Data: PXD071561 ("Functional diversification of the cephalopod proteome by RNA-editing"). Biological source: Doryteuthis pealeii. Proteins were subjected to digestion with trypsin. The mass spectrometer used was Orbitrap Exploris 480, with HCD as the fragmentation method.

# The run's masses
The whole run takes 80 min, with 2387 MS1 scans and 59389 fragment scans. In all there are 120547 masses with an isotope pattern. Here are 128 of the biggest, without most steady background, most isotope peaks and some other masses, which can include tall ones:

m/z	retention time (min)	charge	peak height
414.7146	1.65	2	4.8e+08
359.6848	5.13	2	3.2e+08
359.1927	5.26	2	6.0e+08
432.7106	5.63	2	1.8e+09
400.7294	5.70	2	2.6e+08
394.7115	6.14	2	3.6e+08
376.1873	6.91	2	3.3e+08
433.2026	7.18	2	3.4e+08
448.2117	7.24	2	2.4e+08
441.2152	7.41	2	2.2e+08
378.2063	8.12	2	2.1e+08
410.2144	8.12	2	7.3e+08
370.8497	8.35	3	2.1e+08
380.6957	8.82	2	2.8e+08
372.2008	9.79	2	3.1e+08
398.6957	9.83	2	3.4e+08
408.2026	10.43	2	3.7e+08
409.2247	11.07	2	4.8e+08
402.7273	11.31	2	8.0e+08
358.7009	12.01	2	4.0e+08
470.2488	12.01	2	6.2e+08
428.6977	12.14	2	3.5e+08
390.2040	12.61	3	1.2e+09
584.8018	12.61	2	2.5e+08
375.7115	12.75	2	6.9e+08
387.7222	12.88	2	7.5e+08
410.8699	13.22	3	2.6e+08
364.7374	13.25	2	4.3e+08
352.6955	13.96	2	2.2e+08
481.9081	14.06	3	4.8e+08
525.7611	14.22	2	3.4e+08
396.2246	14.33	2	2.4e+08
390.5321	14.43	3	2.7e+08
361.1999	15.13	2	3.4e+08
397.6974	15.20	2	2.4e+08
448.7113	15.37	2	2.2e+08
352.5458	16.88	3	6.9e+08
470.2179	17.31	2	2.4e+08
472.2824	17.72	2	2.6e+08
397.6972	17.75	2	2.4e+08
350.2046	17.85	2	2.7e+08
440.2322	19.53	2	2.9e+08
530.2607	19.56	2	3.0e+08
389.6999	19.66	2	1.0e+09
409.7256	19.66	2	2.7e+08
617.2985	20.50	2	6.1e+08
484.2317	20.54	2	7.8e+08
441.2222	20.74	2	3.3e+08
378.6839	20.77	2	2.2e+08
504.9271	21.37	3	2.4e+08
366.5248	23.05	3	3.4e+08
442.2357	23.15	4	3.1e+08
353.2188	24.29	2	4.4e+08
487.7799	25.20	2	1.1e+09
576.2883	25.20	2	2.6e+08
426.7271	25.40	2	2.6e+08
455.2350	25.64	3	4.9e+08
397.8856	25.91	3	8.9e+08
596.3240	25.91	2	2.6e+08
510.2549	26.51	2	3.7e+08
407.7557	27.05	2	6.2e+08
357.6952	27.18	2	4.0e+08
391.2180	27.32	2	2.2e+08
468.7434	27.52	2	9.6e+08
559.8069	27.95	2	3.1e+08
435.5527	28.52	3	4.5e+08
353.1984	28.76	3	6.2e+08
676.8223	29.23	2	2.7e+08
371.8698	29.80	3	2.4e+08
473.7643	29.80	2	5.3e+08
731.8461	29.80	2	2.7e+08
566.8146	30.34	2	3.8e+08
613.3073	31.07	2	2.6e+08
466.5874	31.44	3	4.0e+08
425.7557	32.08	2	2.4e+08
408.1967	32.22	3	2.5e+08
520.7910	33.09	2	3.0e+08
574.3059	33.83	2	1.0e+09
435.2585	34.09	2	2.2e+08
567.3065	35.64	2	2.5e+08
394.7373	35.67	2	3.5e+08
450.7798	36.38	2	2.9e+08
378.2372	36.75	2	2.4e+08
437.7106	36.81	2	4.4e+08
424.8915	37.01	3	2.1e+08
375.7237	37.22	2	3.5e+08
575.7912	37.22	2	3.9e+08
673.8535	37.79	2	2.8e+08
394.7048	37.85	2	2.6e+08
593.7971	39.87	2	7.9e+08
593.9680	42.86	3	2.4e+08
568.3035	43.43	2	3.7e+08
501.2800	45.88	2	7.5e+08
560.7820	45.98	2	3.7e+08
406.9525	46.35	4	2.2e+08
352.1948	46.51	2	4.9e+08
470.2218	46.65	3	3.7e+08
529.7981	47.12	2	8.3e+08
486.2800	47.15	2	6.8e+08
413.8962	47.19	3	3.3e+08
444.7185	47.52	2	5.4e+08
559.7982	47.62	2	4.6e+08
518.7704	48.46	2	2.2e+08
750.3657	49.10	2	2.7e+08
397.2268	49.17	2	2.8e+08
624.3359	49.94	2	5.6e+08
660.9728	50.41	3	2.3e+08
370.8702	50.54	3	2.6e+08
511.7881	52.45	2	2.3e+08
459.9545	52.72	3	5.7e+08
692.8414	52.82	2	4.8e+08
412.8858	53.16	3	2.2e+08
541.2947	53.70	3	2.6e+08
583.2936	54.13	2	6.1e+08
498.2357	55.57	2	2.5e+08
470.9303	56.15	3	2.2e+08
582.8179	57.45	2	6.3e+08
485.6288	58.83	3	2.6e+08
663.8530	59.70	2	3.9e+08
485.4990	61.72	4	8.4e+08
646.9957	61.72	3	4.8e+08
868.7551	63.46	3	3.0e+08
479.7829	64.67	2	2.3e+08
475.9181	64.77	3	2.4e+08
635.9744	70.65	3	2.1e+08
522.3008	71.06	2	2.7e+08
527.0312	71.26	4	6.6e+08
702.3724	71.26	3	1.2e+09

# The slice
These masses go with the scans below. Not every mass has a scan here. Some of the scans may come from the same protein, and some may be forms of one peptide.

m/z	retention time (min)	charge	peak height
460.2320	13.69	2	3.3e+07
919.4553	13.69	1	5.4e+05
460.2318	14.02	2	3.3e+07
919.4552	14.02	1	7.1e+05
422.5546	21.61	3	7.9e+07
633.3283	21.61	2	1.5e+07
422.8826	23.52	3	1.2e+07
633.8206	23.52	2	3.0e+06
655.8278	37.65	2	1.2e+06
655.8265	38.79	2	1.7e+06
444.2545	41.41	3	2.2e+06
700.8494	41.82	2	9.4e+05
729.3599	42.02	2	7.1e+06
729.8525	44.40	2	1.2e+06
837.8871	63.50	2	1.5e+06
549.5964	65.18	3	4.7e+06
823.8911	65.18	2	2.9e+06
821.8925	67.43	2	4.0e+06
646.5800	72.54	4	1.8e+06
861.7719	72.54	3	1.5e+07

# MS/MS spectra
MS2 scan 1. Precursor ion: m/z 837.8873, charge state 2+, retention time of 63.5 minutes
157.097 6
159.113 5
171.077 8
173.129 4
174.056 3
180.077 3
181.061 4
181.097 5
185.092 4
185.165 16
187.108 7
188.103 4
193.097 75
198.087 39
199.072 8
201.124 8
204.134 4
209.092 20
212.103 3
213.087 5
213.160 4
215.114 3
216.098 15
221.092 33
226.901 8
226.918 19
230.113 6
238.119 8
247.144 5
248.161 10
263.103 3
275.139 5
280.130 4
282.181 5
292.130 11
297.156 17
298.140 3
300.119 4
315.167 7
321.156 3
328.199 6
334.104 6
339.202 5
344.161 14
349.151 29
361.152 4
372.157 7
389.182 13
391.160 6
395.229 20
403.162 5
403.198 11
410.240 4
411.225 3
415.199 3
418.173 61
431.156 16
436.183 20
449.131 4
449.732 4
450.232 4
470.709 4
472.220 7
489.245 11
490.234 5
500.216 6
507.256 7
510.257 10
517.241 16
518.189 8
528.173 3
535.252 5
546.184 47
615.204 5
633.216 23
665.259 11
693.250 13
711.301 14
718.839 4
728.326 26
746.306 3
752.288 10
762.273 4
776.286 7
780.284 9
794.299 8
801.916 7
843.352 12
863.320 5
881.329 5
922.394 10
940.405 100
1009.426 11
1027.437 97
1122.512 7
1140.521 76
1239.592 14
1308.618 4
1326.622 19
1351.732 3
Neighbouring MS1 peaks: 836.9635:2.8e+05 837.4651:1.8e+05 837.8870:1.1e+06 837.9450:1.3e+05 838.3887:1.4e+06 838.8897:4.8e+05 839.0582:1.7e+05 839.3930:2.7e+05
Ion assignments:
mz,ion
248.161,y2+
395.229,y3+
510.257,y4+
728.326,y5+
843.352,y6+
940.405,y7+
470.709,y7++
1027.437,y8+
1140.521,y9+
1239.592,y10+
1326.622,y11+
221.092,b2+
349.151,b3+
436.183,b4+
535.252,b5+
711.301,y5-NH3+
922.394,y7-H2O+
1009.426,y8-H2O+
1122.512,y9-H2O+
1308.618,y11-H2O+
718.839,y12-H2O++
418.173,b4-H2O+
517.241,b5-H2O+
193.097,a2+
321.156,a3+
507.256,a5+
157.097,int(SP-CO)
159.113,int(SV-CO)
173.129,int(IS-CO)
185.092,int(SP)
185.165,int(VI-CO)
187.108,int(SV)
188.103,int(QS-CO)
198.087,int(QS-H2O)
201.124,int(IS)
213.087,int(PD)
213.160,int(VI)
216.098,int(QS)
263.103,int(DF)
292.130,int(YQ)
297.156,int(QSV-H2O)
300.119,int(SPD)
315.167,int(QSV)
334.104,int(DW(+31.99))
431.156,int(PDW(+31.99))
449.131,int(DW(+31.99)D)
518.189,int(SPDW(+31.99))
546.184,int(PDW(+31.99)D)
693.250,int(PDW(+31.99)DF)
794.299,int(PDW(+31.99)DFT)
Proposed sequence: GYQSVISPDW(+31.99)DFTK - 90%

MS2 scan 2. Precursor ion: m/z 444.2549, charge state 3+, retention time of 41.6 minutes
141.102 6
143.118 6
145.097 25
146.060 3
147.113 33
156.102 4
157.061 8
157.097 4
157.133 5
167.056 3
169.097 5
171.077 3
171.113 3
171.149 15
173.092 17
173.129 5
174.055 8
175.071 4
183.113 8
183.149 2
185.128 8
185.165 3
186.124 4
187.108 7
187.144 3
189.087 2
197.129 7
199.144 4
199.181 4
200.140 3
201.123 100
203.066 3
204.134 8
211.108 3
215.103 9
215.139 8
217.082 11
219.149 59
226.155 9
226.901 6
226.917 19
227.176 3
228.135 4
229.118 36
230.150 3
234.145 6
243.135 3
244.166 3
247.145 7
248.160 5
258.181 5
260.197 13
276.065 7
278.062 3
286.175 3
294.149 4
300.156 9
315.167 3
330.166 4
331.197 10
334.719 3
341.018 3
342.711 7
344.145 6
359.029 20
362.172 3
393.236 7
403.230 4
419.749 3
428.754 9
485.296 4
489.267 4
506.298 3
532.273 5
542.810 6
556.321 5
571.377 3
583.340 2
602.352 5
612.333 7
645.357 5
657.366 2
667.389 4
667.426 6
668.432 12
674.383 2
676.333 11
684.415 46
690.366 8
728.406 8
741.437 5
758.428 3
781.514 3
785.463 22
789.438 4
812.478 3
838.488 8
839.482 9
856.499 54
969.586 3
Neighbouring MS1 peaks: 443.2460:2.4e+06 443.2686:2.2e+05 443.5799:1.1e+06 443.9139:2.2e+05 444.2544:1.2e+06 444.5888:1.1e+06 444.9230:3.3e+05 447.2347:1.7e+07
Ion assignments:
mz,ion
147.113,y1+
244.166,y2+
187.108,y3++
330.166,y6++
785.463,b7+
393.236,b7++
856.499,b8+
428.754,b8++
226.155,y2-H2O+
229.118,y4-NH3++
141.102,b3-H2O++
838.488,b8-H2O+
839.482,b8-NH3+
419.749,b8-H2O++
Proposed sequence: KIGKMLNATEPK as its M+1 isotope - 60%; else none of these - 40%

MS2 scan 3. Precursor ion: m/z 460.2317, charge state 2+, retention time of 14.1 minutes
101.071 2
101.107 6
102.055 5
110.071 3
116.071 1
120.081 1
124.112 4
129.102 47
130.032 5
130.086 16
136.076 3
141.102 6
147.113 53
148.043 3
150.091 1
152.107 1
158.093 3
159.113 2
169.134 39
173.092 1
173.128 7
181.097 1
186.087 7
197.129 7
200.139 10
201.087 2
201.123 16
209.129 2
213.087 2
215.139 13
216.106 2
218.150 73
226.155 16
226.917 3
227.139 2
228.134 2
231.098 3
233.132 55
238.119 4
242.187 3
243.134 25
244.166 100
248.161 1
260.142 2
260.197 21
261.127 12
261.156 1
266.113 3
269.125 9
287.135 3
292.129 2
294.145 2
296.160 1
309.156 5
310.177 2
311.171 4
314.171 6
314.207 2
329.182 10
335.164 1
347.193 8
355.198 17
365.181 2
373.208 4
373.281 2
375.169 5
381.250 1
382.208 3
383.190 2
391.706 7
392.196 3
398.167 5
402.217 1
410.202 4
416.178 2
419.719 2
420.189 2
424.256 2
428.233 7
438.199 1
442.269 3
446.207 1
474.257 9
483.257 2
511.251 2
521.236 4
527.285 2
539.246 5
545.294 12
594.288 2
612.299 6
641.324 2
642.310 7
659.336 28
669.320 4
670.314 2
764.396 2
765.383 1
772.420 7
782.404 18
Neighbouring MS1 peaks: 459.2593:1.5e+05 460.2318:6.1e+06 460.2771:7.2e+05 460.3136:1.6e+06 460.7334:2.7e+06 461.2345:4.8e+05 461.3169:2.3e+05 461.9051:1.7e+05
Ion assignments:
mz,ion
147.113,y1+
244.166,y2+
373.208,y3+
474.257,y4+
545.294,y5+
659.336,y6+
772.420,y7+
261.127,b2+
375.169,b3+
446.207,b4+
129.102,y1-H2O+
130.086,y1-NH3+
226.155,y2-H2O+
227.139,y2-NH3+
355.198,y3-H2O+
527.285,y5-H2O+
641.324,y6-H2O+
642.310,y6-NH3+
197.129,b2-CH4SO+
311.171,b3-CH4SO+
382.208,b4-CH4SO+
483.257,b5-CH4SO+
612.299,b6-CH4SO+
233.132,a2+
428.233,p-CH4SO++
269.125,int(NAT-H2O)
287.135,int(NAT)
416.178,int(NATE)
101.107,imm(K)
102.055,imm(E)
Proposed sequence: M(+15.99)LNATEPK - 99%

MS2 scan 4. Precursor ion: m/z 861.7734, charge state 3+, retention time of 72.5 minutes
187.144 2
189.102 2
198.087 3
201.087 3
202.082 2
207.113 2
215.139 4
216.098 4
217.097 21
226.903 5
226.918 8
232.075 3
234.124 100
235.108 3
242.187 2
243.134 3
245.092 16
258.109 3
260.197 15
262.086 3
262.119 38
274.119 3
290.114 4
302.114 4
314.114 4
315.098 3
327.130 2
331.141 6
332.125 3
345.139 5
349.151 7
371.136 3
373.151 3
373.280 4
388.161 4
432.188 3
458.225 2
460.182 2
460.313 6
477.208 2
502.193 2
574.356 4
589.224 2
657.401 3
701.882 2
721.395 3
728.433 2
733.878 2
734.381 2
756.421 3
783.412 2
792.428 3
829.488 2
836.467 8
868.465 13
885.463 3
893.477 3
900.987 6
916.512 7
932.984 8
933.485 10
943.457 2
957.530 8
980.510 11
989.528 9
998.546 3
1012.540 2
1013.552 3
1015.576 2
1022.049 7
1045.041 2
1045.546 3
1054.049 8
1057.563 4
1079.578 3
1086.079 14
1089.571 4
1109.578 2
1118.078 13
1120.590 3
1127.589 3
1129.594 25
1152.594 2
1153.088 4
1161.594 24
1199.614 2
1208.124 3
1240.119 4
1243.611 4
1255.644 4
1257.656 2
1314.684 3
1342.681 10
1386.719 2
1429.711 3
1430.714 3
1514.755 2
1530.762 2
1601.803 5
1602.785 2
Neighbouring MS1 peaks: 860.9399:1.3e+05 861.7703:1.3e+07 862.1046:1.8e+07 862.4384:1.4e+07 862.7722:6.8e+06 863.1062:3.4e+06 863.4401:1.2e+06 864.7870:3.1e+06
Ion assignments:
mz,ion
260.197,y2+
373.280,y3+
187.144,y3++
460.313,y4+
574.356,y5+
721.395,y6+
792.428,y7+
893.477,y8+
980.510,y9+
1079.578,y10+
733.878,y13++
783.412,y14++
868.465,y16++
932.984,y17++
989.528,y18++
1054.049,y19++
1089.571,y20++
1118.078,y21++
1161.594,y22++
262.119,b2+
349.151,b3+
477.208,b5+
242.187,y2-H2O+
728.433,y7-CH4SO+
916.512,y9-CH4SO+
1015.576,y10-CH4SO+
701.882,y13-CH4SO++
836.467,y16-CH4SO++
900.987,y17-CH4SO++
957.530,y18-CH4SO++
1022.049,y19-CH4SO++
1045.041,y19-H2O++
1057.563,y20-CH4SO++
1086.079,y21-CH4SO++
1129.594,y22-CH4SO++
1152.594,y22-H2O++
1153.088,y22-NH3++
245.092,b2-NH3+
331.141,b3-H2O+
332.125,b3-NH3+
388.161,b4-H2O+
460.182,b5-NH3+
589.224,b6-NH3+
1255.644,b12-H2O+
234.124,a2+
198.087,int(SGA-H2O)
201.087,int(AE)
202.082,int(NS)
207.113,int(FS-CO)
215.139,int(EL-CO)
216.098,int(SGA)
217.097,int(FS-H2O)
232.075,int(C(+57.02)A)
235.108,int(FS)
243.134,int(EL)
258.109,int(GAE)
262.086,int(M(+15.99)N)
345.139,int(SGAE)
734.381,y13++ isotope
933.485,y17++ isotope
1045.546,y19-H2O++ isotope
Proposed sequence: NFSGAELEGLVRC(+57.02)AVSTAM(+15.99)NSLIK - 99%

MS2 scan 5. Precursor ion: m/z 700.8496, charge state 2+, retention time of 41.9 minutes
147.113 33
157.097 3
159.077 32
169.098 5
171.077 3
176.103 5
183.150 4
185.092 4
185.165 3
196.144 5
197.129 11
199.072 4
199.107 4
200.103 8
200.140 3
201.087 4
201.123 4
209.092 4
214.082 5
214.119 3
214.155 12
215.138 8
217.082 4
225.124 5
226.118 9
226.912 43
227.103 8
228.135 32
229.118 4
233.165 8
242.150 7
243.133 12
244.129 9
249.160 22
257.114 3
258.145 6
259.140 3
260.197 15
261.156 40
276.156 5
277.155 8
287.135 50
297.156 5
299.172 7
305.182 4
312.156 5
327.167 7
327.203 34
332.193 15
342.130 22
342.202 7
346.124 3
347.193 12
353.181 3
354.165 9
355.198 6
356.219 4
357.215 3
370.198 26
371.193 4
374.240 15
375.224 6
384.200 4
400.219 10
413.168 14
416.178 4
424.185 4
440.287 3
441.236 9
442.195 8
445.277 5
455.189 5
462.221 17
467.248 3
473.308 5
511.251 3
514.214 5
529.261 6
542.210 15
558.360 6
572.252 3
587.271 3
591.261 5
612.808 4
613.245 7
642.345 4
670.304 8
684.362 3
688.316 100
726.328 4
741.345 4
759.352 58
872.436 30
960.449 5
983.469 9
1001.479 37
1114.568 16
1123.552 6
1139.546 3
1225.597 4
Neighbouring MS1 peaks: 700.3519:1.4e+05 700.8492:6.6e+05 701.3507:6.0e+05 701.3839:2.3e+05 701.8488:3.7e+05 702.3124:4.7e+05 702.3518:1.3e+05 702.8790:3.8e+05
Ion assignments:
mz,ion
147.113,y1+
276.156,y2+
347.193,y3+
462.221,y4+
591.261,y5+
688.316,y6+
759.352,y7+
872.436,y8+
1001.479,y9+
1114.568,y10+
159.077,b2+
287.135,b3+
400.219,b4+
529.261,b5+
642.345,b6+
258.145,y2-H2O+
670.304,y6-H2O+
741.345,y7-H2O+
983.469,y9-H2O+
1225.597,y11-NH3+
612.808,y11-H2O++
511.251,b5-H2O+
259.140,a3+
169.098,int(AP)
199.107,int(PE-CO)
200.103,int(AQ)
201.087,int(AE)
209.092,int(PE-H2O)
214.155,int(QI-CO)
215.138,int(IE-CO)
225.124,int(IE-H2O)
227.103,int(PE)
242.150,int(QI)
243.133,int(IE)
342.130,int(PED)
353.181,int(QIE-H2O)
356.219,int(IEL)
371.193,int(QIE)
413.168,int(APED)
542.210,int(PEDAE)
Proposed sequence: SAQIELAPEDAEK - 99%

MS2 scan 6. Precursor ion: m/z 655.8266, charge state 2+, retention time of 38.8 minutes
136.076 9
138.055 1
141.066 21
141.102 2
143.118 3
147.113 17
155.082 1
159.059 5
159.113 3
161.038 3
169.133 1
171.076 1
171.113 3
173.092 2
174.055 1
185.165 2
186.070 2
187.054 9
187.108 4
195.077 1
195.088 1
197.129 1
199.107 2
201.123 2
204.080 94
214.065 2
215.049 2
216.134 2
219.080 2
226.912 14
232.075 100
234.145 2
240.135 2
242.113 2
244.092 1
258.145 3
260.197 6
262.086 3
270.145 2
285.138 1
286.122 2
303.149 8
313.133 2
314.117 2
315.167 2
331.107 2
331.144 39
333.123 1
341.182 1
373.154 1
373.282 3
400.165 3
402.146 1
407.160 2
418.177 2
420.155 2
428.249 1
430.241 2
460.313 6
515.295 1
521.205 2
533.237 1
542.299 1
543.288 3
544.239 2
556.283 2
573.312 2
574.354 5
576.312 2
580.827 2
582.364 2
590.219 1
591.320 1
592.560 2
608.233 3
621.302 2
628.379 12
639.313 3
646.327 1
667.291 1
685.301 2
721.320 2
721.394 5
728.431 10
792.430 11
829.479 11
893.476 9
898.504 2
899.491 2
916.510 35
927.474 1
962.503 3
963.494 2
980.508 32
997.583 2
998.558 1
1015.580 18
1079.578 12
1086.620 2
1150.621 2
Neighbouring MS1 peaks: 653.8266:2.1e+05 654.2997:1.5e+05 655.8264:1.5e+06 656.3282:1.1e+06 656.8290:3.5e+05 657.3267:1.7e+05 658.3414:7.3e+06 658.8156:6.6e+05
Relative to scan 4, the neutral mass is about 1272.66 Da lighter. The peaks in common include scan 4's y3+, y4+, y5+, y6+, y7+, y8+, y9+ and y10+.
Ion assignments:
mz,ion
147.113,y1+
260.197,y2+
373.282,y3+
460.313,y4+
574.354,y5+
721.394,y6+
792.430,y7+
893.476,y8+
980.508,y9+
1079.578,y10+
1150.621,y11+
232.075,b2+
331.144,b3+
418.177,b4+
728.431,y7-CH4SO+
829.479,y8-CH4SO+
916.510,y9-CH4SO+
962.503,y9-H2O+
1015.580,y10-CH4SO+
1086.620,y11-CH4SO+
214.065,b2-H2O+
313.133,b3-H2O+
400.165,b4-H2O+
204.080,a2+
303.149,a3+
143.118,int(AV-CO)
155.082,int(TA-H2O)
159.113,int(VS-CO)
171.113,int(AV)
173.092,int(TA)
187.108,int(VS)
201.123,int(SL)
219.080,int(AM(+15.99))
240.135,int(AVS-H2O)
258.145,int(AVS)
262.086,int(M(+15.99)N)
315.167,int(NSL)
333.123,int(AM(+15.99)N)
407.160,int(STAM(+15.99))
420.155,int(AM(+15.99)NS)
428.249,int(NSLI)
Proposed sequence: C(+57.02)AVSTAM(+15.99)NSLIK - 99%

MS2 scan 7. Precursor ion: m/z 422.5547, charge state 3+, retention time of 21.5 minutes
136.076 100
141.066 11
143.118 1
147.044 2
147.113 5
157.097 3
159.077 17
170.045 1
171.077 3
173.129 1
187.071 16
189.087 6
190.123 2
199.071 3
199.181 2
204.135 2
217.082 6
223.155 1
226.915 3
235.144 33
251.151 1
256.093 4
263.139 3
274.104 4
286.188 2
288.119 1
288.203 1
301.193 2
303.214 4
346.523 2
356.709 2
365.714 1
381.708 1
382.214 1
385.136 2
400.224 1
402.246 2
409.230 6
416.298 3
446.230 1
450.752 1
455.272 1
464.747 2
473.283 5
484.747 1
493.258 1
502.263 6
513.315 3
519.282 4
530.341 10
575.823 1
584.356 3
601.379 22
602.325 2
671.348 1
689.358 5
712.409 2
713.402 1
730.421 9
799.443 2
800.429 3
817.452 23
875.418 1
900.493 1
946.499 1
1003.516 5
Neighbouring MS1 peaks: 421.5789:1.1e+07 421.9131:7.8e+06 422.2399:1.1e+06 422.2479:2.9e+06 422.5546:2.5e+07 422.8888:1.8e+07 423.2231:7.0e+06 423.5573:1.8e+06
Ion assignments:
mz,ion
147.113,y1+
303.214,y2+
416.298,y3+
530.341,y4+
601.379,y5+
301.193,y5++
730.421,y6+
365.714,y6++
817.452,y7+
409.230,y7++
946.499,y8+
1003.516,y9+
502.263,y9++
263.139,b2+
286.188,y2-NH3+
513.315,y4-NH3+
584.356,y5-NH3+
712.409,y6-H2O+
356.709,y6-H2O++
799.443,y7-H2O+
800.429,y7-NH3+
400.224,y7-H2O++
464.747,y8-H2O++
493.258,y9-H2O++
235.144,a2+
157.097,int(VG)
159.077,int(GE-CO)
187.071,int(GE)
189.087,int(ES-CO)
199.071,int(ES-H2O)
217.082,int(ES)
256.093,int(GES-H2O)
274.104,int(GES)
288.119,int(SEA)
455.272,int(ANIR)
136.076,imm(Y)
Proposed sequence: YVGESEANIRK - 99%

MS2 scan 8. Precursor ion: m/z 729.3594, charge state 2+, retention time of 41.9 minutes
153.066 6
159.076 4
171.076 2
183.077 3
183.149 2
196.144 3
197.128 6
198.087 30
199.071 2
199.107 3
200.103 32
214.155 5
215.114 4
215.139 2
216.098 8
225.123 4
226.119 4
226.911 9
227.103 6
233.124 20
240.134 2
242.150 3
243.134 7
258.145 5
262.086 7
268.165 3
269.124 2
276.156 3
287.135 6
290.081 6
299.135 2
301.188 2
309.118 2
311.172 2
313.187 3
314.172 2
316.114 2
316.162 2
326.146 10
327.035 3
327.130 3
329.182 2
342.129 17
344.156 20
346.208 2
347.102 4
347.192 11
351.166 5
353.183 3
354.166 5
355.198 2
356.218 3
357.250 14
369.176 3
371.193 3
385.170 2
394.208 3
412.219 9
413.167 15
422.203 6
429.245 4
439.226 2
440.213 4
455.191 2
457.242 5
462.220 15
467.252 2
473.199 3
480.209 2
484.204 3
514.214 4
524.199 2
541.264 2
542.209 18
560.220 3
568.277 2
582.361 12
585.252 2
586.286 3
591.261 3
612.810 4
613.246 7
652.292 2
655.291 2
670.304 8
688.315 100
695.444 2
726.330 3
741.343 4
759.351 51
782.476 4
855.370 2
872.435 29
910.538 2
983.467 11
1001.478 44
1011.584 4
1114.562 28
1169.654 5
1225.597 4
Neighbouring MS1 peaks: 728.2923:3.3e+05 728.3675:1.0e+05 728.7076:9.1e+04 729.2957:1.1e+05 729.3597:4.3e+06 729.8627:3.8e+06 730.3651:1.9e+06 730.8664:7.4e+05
Compared with scan 5, this peptide measures about 57.02 Da heavier. Recurring here: scan 5's y3+, y4+, y5+, y6+, y7+, y8+, y9+ and y10+. Moved by the same mass: that scan's b2+ to 216.098 (b3+ here), b3+ to 344.156 (b4+ here), b4+ to 457.242 (b5+ here), b5+ to 586.286 (b6+ here).
Ion assignments:
mz,ion
276.156,y2+
347.192,y3+
462.220,y4+
591.261,y5+
688.315,y6+
759.351,y7+
872.435,y8+
1001.478,y9+
1114.562,y10+
216.098,b3+
344.156,b4+
457.242,b5+
586.286,b6+
258.145,y2-H2O+
329.182,y3-H2O+
670.304,y6-H2O+
741.343,y7-H2O+
983.467,y9-H2O+
1225.597,y11-NH3+
612.810,y11-H2O++
198.087,b3-H2O+
326.146,b4-H2O+
327.130,b4-NH3+
439.226,b5-H2O+
440.213,b5-NH3+
568.277,b6-H2O+
316.162,a4+
429.245,a5+
159.076,int(SA)
199.107,int(PE-CO)
200.103,int(AQ)
214.155,int(QI-CO)
215.139,int(IE-CO)
225.123,int(IE-H2O)
227.103,int(PE)
242.150,int(QI)
243.134,int(IE)
269.124,int(SAQ-H2O)
287.135,int(SAQ)
313.187,int(AQI)
314.172,int(ELA)
316.114,int(EDA)
342.129,int(PED)
353.183,int(QIE-H2O)
356.218,int(IEL)
371.193,int(QIE)
413.167,int(APED)
542.209,int(PEDAE)
Proposed sequence: GSAQIELAPEDAEK - 99%

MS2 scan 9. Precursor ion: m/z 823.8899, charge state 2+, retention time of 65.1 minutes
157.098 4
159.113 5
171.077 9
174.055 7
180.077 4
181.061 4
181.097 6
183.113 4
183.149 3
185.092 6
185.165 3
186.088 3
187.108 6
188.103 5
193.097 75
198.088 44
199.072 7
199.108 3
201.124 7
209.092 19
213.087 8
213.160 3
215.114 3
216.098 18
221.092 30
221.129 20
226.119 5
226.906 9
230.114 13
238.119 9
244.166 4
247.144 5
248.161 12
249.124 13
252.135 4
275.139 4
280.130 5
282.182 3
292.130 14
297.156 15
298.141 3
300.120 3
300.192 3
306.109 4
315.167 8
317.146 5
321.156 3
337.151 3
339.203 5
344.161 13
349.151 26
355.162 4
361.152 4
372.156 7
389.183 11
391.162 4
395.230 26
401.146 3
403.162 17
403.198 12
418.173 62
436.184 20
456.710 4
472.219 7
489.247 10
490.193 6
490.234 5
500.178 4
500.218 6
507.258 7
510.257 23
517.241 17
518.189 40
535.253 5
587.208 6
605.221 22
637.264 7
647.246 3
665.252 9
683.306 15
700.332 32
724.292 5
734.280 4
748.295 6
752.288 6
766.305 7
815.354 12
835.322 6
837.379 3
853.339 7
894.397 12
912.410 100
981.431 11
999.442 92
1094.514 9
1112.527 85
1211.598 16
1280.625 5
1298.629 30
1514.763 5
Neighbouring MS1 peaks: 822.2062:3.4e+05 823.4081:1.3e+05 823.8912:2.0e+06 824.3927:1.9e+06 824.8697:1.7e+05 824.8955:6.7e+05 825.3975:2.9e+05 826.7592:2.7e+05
Against scan 1, this peptide measures about 27.99 Da lighter. The peaks in common include scan 1's b2+, b3+, b4+, b5+, y2+, y3+ and y4+. Moved by the same mass, divided by the ion's charge: scan 1's y5+ to 700.332, y6+ to 815.354, y7+ to 912.410, y7++ to 456.710, y8+ to 999.442.
Ion assignments:
mz,ion
248.161,y2+
395.230,y3+
510.257,y4+
700.332,y5+
815.354,y6+
912.410,y7+
456.710,y7++
999.442,y8+
1112.527,y9+
1211.598,y10+
1298.629,y11+
221.092,b2+
349.151,b3+
436.184,b4+
535.253,b5+
683.306,y5-NH3+
894.397,y7-H2O+
981.431,y8-H2O+
1094.514,y9-H2O+
1280.625,y11-H2O+
418.173,b4-H2O+
517.241,b5-H2O+
193.097,a2+
321.156,a3+
507.258,a5+
157.098,int(SP-CO)
159.113,int(SV-CO)
183.113,int(IS-H2O)
185.092,int(SP)
185.165,int(VI-CO)
187.108,int(SV)
188.103,int(QS-CO)
198.088,int(QS-H2O)
201.124,int(IS)
213.087,int(PD)
213.160,int(VI)
216.098,int(QS)
221.129,int(FT-CO)
249.124,int(FT)
282.182,int(SVI-H2O)
292.130,int(YQ)
297.156,int(QSV-H2O)
300.120,int(SPD)
300.192,int(SVI)
306.109,int(DW(+3.99))
315.167,int(QSV)
403.162,int(PDW(+3.99))
490.193,int(SPDW(+3.99))
518.189,int(PDW(+3.99)D)
766.305,int(PDW(+3.99)DFT)
Proposed sequence: GYQSVISPDW(+3.99)DFTK - 90%

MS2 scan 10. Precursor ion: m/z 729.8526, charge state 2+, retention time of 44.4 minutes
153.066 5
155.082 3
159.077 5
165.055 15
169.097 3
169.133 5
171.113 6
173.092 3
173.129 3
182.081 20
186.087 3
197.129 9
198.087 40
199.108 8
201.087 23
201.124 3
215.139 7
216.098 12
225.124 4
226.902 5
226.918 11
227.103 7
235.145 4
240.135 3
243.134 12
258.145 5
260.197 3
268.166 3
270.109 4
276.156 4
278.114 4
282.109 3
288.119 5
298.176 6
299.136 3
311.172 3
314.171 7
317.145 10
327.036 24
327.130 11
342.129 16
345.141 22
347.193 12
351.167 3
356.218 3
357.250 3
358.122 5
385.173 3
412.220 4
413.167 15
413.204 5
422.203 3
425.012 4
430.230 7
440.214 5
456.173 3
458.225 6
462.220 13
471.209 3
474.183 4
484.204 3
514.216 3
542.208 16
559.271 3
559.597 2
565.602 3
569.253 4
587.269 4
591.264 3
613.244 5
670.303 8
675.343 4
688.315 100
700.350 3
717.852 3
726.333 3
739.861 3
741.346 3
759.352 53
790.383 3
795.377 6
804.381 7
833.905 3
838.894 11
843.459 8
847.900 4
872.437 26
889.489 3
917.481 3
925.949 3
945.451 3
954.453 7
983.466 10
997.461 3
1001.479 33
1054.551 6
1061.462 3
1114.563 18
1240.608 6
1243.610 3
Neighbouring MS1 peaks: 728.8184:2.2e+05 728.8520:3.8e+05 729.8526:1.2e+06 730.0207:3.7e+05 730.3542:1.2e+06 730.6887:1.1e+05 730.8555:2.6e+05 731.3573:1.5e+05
Relative to scan 8, the neutral mass is about 0.99 Da heavier. The peaks in common include that scan's y3+, y4+, y5+, y6+, y7+, y8+, y9+ and y10+. Shifted by that mass: that scan's b4+ to 345.141, b5+ to 458.225, b6+ to 587.269.
Ion assignments:
mz,ion
276.156,y2+
347.193,y3+
462.220,y4+
591.264,y5+
688.315,y6+
759.352,y7+
872.437,y8+
1001.479,y9+
1114.563,y10+
1243.610,y11+
216.098,b3+
345.141,b4+
458.225,b5+
587.269,b6+
700.350,b7+
258.145,y2-H2O+
670.303,y6-H2O+
741.346,y7-H2O+
983.466,y9-H2O+
198.087,b3-H2O+
327.130,b4-H2O+
440.214,b5-H2O+
569.253,b6-H2O+
317.145,a4+
430.230,a5+
559.271,a6+
159.077,int(SA)
169.097,int(AP)
173.092,int(AQ(+0.98)-CO)
199.108,int(PE-CO)
201.087,int(AQ(+0.98))
215.139,int(Q(+0.98)I-CO)
227.103,int(PE)
243.134,int(Q(+0.98)I)
270.109,int(SAQ(+0.98)-H2O)
288.119,int(SAQ(+0.98))
314.171,int(AQ(+0.98)I)
342.129,int(PED)
356.218,int(IEL)
413.167,int(APED)
542.208,int(PEDAE)
Proposed sequence: GSAQ(+0.98)IELAPEDAEK - 99%

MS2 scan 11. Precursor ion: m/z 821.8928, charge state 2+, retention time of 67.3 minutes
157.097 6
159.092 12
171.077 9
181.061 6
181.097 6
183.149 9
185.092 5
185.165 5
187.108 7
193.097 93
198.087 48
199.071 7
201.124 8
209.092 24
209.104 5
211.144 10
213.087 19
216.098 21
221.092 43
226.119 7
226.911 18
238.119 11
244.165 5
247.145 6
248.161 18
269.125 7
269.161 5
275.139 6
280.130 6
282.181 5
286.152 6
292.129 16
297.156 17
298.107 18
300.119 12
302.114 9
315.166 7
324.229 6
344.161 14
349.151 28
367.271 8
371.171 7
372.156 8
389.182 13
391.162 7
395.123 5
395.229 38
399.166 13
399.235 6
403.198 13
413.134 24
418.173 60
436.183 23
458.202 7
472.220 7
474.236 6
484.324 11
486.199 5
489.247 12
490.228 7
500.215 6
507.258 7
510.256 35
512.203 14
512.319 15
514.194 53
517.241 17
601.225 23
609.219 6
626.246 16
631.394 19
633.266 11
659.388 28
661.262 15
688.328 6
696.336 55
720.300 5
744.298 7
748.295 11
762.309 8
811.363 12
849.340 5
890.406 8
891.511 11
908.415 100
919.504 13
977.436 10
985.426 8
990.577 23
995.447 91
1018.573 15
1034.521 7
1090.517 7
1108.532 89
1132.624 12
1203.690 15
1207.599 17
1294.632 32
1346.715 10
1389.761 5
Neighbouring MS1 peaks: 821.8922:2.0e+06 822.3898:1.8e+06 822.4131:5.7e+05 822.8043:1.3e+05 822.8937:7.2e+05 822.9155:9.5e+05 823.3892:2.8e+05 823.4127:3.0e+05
Relative to scan 9, the neutral mass is about 3.99 Da lighter. The peaks in common include scan 9's b2+, b3+, b4+, y2+, y3+ and y4+. Moved by the same mass: scan 9's y5+ to 696.336, y6+ to 811.363, y7+ to 908.415, y8+ to 995.447, y9+ to 1108.532.
Ion assignments:
mz,ion
248.161,y2+
395.229,y3+
510.256,y4+
696.336,y5+
811.363,y6+
908.415,y7+
995.447,y8+
1108.532,y9+
1207.599,y10+
1294.632,y11+
221.092,b2+
349.151,b3+
436.183,b4+
890.406,y7-H2O+
977.436,y8-H2O+
1090.517,y9-H2O+
418.173,b4-H2O+
517.241,b5-H2O+
193.097,a2+
157.097,int(SP-CO)
185.092,int(SP)
187.108,int(SV)
198.087,int(QS-H2O)
201.124,int(IS)
213.087,int(PD)
216.098,int(QS)
292.129,int(YQ)
297.156,int(QSV-H2O)
300.119,int(SPD)
302.114,int(DW)
315.166,int(QSV)
399.166,int(PDW)
486.199,int(SPDW)
514.194,int(PDWD)
661.262,int(PDWDF)
762.309,int(PDWDFT)
159.092,imm(W)
Proposed sequence: GYQSVISPDWDFTK - 99%

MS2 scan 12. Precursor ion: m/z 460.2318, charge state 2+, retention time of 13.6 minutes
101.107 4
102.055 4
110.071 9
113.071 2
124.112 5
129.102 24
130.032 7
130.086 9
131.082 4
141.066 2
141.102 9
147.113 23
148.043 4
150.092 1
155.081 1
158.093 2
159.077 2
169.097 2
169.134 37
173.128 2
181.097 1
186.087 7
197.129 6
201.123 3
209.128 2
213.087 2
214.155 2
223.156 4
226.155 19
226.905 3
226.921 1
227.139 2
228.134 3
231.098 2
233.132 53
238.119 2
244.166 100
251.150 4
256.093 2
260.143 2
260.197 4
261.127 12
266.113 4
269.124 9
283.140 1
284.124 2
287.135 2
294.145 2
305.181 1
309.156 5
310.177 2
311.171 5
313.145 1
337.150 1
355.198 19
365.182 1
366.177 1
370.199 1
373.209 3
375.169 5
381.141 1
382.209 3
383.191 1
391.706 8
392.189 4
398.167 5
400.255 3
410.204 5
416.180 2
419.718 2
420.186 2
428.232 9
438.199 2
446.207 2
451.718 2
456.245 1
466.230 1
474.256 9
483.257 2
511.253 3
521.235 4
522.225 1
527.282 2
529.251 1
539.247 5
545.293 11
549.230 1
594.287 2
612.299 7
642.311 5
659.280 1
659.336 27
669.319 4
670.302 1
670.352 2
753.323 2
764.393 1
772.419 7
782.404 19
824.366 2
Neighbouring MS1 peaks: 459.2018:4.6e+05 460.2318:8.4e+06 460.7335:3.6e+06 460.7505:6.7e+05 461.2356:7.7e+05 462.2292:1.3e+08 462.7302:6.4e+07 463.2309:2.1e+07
Same precursor as scan 3. The peaks in common include that scan's b4+, y1+, y2+, y3+, y4+, y5+, y6+ and y7+.
Ion assignments:
mz,ion
147.113,y1+
244.166,y2+
373.209,y3+
474.256,y4+
545.293,y5+
659.336,y6+
772.419,y7+
261.127,b2+
375.169,b3+
446.207,b4+
129.102,y1-H2O+
130.086,y1-NH3+
226.155,y2-H2O+
227.139,y2-NH3+
355.198,y3-H2O+
456.245,y4-H2O+
527.282,y5-H2O+
642.311,y6-NH3+
197.129,b2-CH4SO+
311.171,b3-CH4SO+
382.209,b4-CH4SO+
483.257,b5-CH4SO+
612.299,b6-CH4SO+
233.132,a2+
428.232,p-CH4SO++
451.718,p-NH3++
158.093,int(NA-CO)
186.087,int(NA)
213.087,int(TE-H2O)
228.134,int(LN)
231.098,int(TE)
269.124,int(NAT-H2O)
287.135,int(NAT)
416.180,int(NATE)
101.107,imm(K)
102.055,imm(E)
Proposed sequence: M(+15.99)LNATEPK - 99%

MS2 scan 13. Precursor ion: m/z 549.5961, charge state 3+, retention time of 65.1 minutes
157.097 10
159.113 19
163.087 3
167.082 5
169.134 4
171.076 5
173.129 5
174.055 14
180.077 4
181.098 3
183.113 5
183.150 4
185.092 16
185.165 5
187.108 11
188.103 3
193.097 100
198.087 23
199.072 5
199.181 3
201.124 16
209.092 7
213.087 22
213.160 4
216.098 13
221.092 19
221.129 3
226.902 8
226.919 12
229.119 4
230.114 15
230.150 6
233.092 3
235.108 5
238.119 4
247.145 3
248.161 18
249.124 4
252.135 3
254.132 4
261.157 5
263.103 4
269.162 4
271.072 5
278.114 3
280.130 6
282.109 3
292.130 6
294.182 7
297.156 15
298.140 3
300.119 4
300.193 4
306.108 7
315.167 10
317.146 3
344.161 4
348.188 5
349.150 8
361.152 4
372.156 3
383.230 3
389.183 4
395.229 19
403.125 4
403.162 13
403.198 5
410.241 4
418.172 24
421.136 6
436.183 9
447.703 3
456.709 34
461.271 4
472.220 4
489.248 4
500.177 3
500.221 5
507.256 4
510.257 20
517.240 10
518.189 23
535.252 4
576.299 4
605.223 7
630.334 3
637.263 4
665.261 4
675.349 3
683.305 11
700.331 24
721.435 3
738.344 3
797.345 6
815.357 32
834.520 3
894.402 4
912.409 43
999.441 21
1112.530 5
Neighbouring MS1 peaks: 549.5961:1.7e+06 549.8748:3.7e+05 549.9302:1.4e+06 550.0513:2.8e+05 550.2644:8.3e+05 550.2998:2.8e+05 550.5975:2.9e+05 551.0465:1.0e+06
Same neutral mass as scan 9, at another charge and at about the same time. Shared peaks include scan 9's y3+, y4+, y5+, y6+, y7+, y7++, y8+ and y9+.
Ion assignments:
mz,ion
248.161,y2+
395.229,y3+
510.257,y4+
700.331,y5+
815.357,y6+
912.409,y7+
456.709,y7++
999.441,y8+
500.221,y8++
1112.530,y9+
221.092,b2+
349.150,b3+
436.183,b4+
535.252,b5+
230.150,y2-H2O+
683.305,y5-NH3+
797.345,y6-H2O+
894.402,y7-H2O+
447.703,y7-H2O++
418.172,b4-H2O+
517.240,b5-H2O+
193.097,a2+
507.256,a5+
157.097,int(SP-CO)
159.113,int(SV-CO)
167.082,int(SP-H2O)
173.129,int(IS-CO)
183.113,int(IS-H2O)
185.092,int(SP)
185.165,int(VI-CO)
187.108,int(SV)
188.103,int(QS-CO)
198.087,int(QS-H2O)
201.124,int(IS)
213.087,int(PD)
213.160,int(VI)
216.098,int(QS)
221.129,int(FT-CO)
235.108,int(DF-CO)
249.124,int(FT)
263.103,int(DF)
278.114,int(DW(+3.99)-CO)
282.109,int(SPD-H2O)
292.130,int(YQ)
297.156,int(QSV-H2O)
300.119,int(SPD)
300.193,int(SVI)
306.108,int(DW(+3.99))
315.167,int(QSV)
403.162,int(PDW(+3.99))
421.136,int(DW(+3.99)D)
518.189,int(PDW(+3.99)D)
665.261,int(PDW(+3.99)DF)
Proposed sequence: GYQSVISPDW(+3.99)DFTK - 90%

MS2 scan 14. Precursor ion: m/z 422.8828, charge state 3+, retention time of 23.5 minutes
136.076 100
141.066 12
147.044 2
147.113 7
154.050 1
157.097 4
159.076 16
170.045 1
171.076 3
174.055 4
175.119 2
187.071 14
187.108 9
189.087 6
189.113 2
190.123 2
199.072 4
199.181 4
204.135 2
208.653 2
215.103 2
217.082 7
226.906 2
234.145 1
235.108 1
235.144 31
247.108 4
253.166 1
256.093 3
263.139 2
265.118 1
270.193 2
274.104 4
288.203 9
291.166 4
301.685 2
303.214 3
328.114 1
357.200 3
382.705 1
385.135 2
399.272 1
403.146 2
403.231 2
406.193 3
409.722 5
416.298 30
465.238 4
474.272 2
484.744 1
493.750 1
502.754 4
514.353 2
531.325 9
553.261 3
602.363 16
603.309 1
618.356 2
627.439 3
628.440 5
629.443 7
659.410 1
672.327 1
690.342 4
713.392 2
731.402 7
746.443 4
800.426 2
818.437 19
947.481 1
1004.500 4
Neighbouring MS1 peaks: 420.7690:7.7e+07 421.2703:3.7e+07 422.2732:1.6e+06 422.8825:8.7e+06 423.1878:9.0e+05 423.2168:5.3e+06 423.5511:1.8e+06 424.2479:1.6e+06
Compared with scan 7, this peptide measures about 0.98 Da heavier. Shared peaks include scan 7's b2+, y1+, y2+ and y3+. Shifted by that mass, divided by the ion's charge: that scan's y4+ to 531.325, y5+ to 602.363, y5++ to 301.685, y6+ to 731.402, y7+ to 818.437.
Ion assignments:
mz,ion
147.113,y1+
303.214,y2+
416.298,y3+
208.653,y3++
531.325,y4+
602.363,y5+
301.685,y5++
731.402,y6+
818.437,y7+
409.722,y7++
947.481,y8+
1004.500,y9+
502.754,y9++
263.139,b2+
399.272,y3-NH3+
713.392,y6-H2O+
357.200,y6-H2O++
800.426,y7-H2O+
465.238,y8-H2O++
493.750,y9-H2O++
235.144,a2+
157.097,int(VG)
159.076,int(GE-CO)
187.071,int(GE)
189.087,int(ES-CO)
199.072,int(ES-H2O)
217.082,int(ES)
256.093,int(GES-H2O)
270.193,int(IR)
274.104,int(GES)
403.146,int(GESE)
136.076,imm(Y)
Proposed sequence: YVGESEAN(+0.98)IRK - 99%

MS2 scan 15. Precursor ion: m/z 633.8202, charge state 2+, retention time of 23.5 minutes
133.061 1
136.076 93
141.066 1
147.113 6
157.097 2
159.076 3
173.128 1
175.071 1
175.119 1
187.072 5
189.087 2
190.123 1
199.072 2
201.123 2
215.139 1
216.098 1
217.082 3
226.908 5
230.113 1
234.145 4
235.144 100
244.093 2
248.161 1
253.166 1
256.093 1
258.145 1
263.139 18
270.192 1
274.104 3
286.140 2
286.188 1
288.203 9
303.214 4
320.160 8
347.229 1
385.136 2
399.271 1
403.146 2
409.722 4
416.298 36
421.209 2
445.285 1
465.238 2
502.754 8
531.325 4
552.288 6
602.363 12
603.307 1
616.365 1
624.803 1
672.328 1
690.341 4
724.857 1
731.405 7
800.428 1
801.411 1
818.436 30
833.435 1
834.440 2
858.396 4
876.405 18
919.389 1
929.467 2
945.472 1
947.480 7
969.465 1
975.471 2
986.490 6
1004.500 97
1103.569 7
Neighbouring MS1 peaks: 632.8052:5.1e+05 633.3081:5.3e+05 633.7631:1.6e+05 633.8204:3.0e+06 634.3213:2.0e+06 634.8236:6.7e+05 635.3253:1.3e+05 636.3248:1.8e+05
Same neutral mass as scan 14, at another charge and at about the same time. Recurring here: scan 14's y4+, y5+, y6+, y7+, y7++, y8+, y9+ and y9++.
Ion assignments:
mz,ion
147.113,y1+
303.214,y2+
416.298,y3+
531.325,y4+
602.363,y5+
731.405,y6+
818.436,y7+
409.722,y7++
947.480,y8+
1004.500,y9+
502.754,y9++
1103.569,y10+
552.288,y10++
263.139,b2+
320.160,b3+
286.188,y2-NH3+
399.271,y3-NH3+
800.428,y7-H2O+
801.411,y7-NH3+
929.467,y8-H2O+
465.238,y8-H2O++
986.490,y9-H2O+
235.144,a2+
157.097,int(VG)
159.076,int(GE-CO)
187.072,int(GE)
189.087,int(ES-CO)
199.072,int(ES-H2O)
217.082,int(ES)
256.093,int(GES-H2O)
270.192,int(IR)
274.104,int(GES)
286.140,int(VGE)
403.146,int(GESE)
136.076,imm(Y)
Proposed sequence: YVGESEAN(+0.98)IRK - 99%

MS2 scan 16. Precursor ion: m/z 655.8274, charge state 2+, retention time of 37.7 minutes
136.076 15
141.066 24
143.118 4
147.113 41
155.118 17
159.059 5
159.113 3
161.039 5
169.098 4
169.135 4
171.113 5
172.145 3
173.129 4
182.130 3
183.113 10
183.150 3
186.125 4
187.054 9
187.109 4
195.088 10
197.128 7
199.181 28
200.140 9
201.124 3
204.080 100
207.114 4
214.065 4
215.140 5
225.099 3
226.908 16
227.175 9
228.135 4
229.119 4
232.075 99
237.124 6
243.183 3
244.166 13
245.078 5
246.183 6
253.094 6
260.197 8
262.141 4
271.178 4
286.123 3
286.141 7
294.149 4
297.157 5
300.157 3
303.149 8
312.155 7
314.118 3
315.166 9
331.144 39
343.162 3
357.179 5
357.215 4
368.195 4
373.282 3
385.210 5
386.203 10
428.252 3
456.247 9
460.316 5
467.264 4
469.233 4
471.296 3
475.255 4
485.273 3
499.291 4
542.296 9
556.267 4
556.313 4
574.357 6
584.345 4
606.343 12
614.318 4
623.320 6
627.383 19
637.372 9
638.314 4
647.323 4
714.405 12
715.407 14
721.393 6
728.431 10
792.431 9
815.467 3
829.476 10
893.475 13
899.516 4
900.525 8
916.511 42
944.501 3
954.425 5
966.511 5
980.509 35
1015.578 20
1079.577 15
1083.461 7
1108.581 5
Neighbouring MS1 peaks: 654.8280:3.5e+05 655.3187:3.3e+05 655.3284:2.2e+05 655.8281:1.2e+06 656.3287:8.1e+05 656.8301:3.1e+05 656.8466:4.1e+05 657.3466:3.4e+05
Same precursor as scan 6. The peaks in common include that scan's y3+, y4+, y5+, y6+, y7+, y8+, y9+ and y10+.
Ion assignments:
mz,ion
147.113,y1+
260.197,y2+
373.282,y3+
460.316,y4+
574.357,y5+
721.393,y6+
792.431,y7+
893.475,y8+
980.509,y9+
1079.577,y10+
232.075,b2+
331.144,b3+
728.431,y7-CH4SO+
829.476,y8-CH4SO+
916.511,y9-CH4SO+
1015.578,y10-CH4SO+
214.065,b2-H2O+
204.080,a2+
303.149,a3+
297.157,int(NSL-H2O)
315.166,int(NSL)
428.252,int(NSLI)
Proposed sequence: C(+57.02)AVSTAM(+15.99)NSLIK - 99%

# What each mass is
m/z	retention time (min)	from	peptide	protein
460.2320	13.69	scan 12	M(+15.99)LNATEPK	nsf
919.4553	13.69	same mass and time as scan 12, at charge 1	M(+15.99)LNATEPK	nsf
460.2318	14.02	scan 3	M(+15.99)LNATEPK	nsf
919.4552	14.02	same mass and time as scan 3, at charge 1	M(+15.99)LNATEPK	nsf
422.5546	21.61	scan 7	YVGESEANIRK	nsf
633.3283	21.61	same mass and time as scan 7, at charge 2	YVGESEANIRK	nsf
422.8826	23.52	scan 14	YVGESEAN(+0.98)IRK	nsf
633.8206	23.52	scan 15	YVGESEAN(+0.98)IRK	nsf
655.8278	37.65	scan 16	C(+57.02)AVSTAM(+15.99)NSLIK	nsf
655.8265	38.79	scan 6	C(+57.02)AVSTAM(+15.99)NSLIK	nsf
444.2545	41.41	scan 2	KIGKMLNATEPK as its M+1 isotope (uncertain)	nsf, if the peptide is right
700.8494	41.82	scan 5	SAQIELAPEDAEK	nsf
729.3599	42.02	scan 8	GSAQIELAPEDAEK	nsf
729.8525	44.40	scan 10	GSAQ(+0.98)IELAPEDAEK	nsf
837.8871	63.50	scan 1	GYQSVISPDW(+31.99)DFTK	nsf
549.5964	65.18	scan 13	GYQSVISPDW(+3.99)DFTK	nsf
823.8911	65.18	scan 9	GYQSVISPDW(+3.99)DFTK	nsf
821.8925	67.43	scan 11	GYQSVISPDWDFTK	nsf
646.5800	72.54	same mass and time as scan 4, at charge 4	NFSGAELEGLVRC(+57.02)AVSTAM(+15.99)NSLIK	nsf
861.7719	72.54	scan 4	NFSGAELEGLVRC(+57.02)AVSTAM(+15.99)NSLIK	nsf

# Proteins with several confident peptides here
- Scans 1, 3, 4, 5, 6, 7, 8, 9, 10, 11, 12, 13, 14, 15 and 16: 7 peptides of Vesicle-fusing ATPase (nsf, O46136, Doryteuthis pealeii). These scans cover residues 61-74, 133-140, 151-161 and 292-329 of its 600 residues. Scan 2 may belong here too.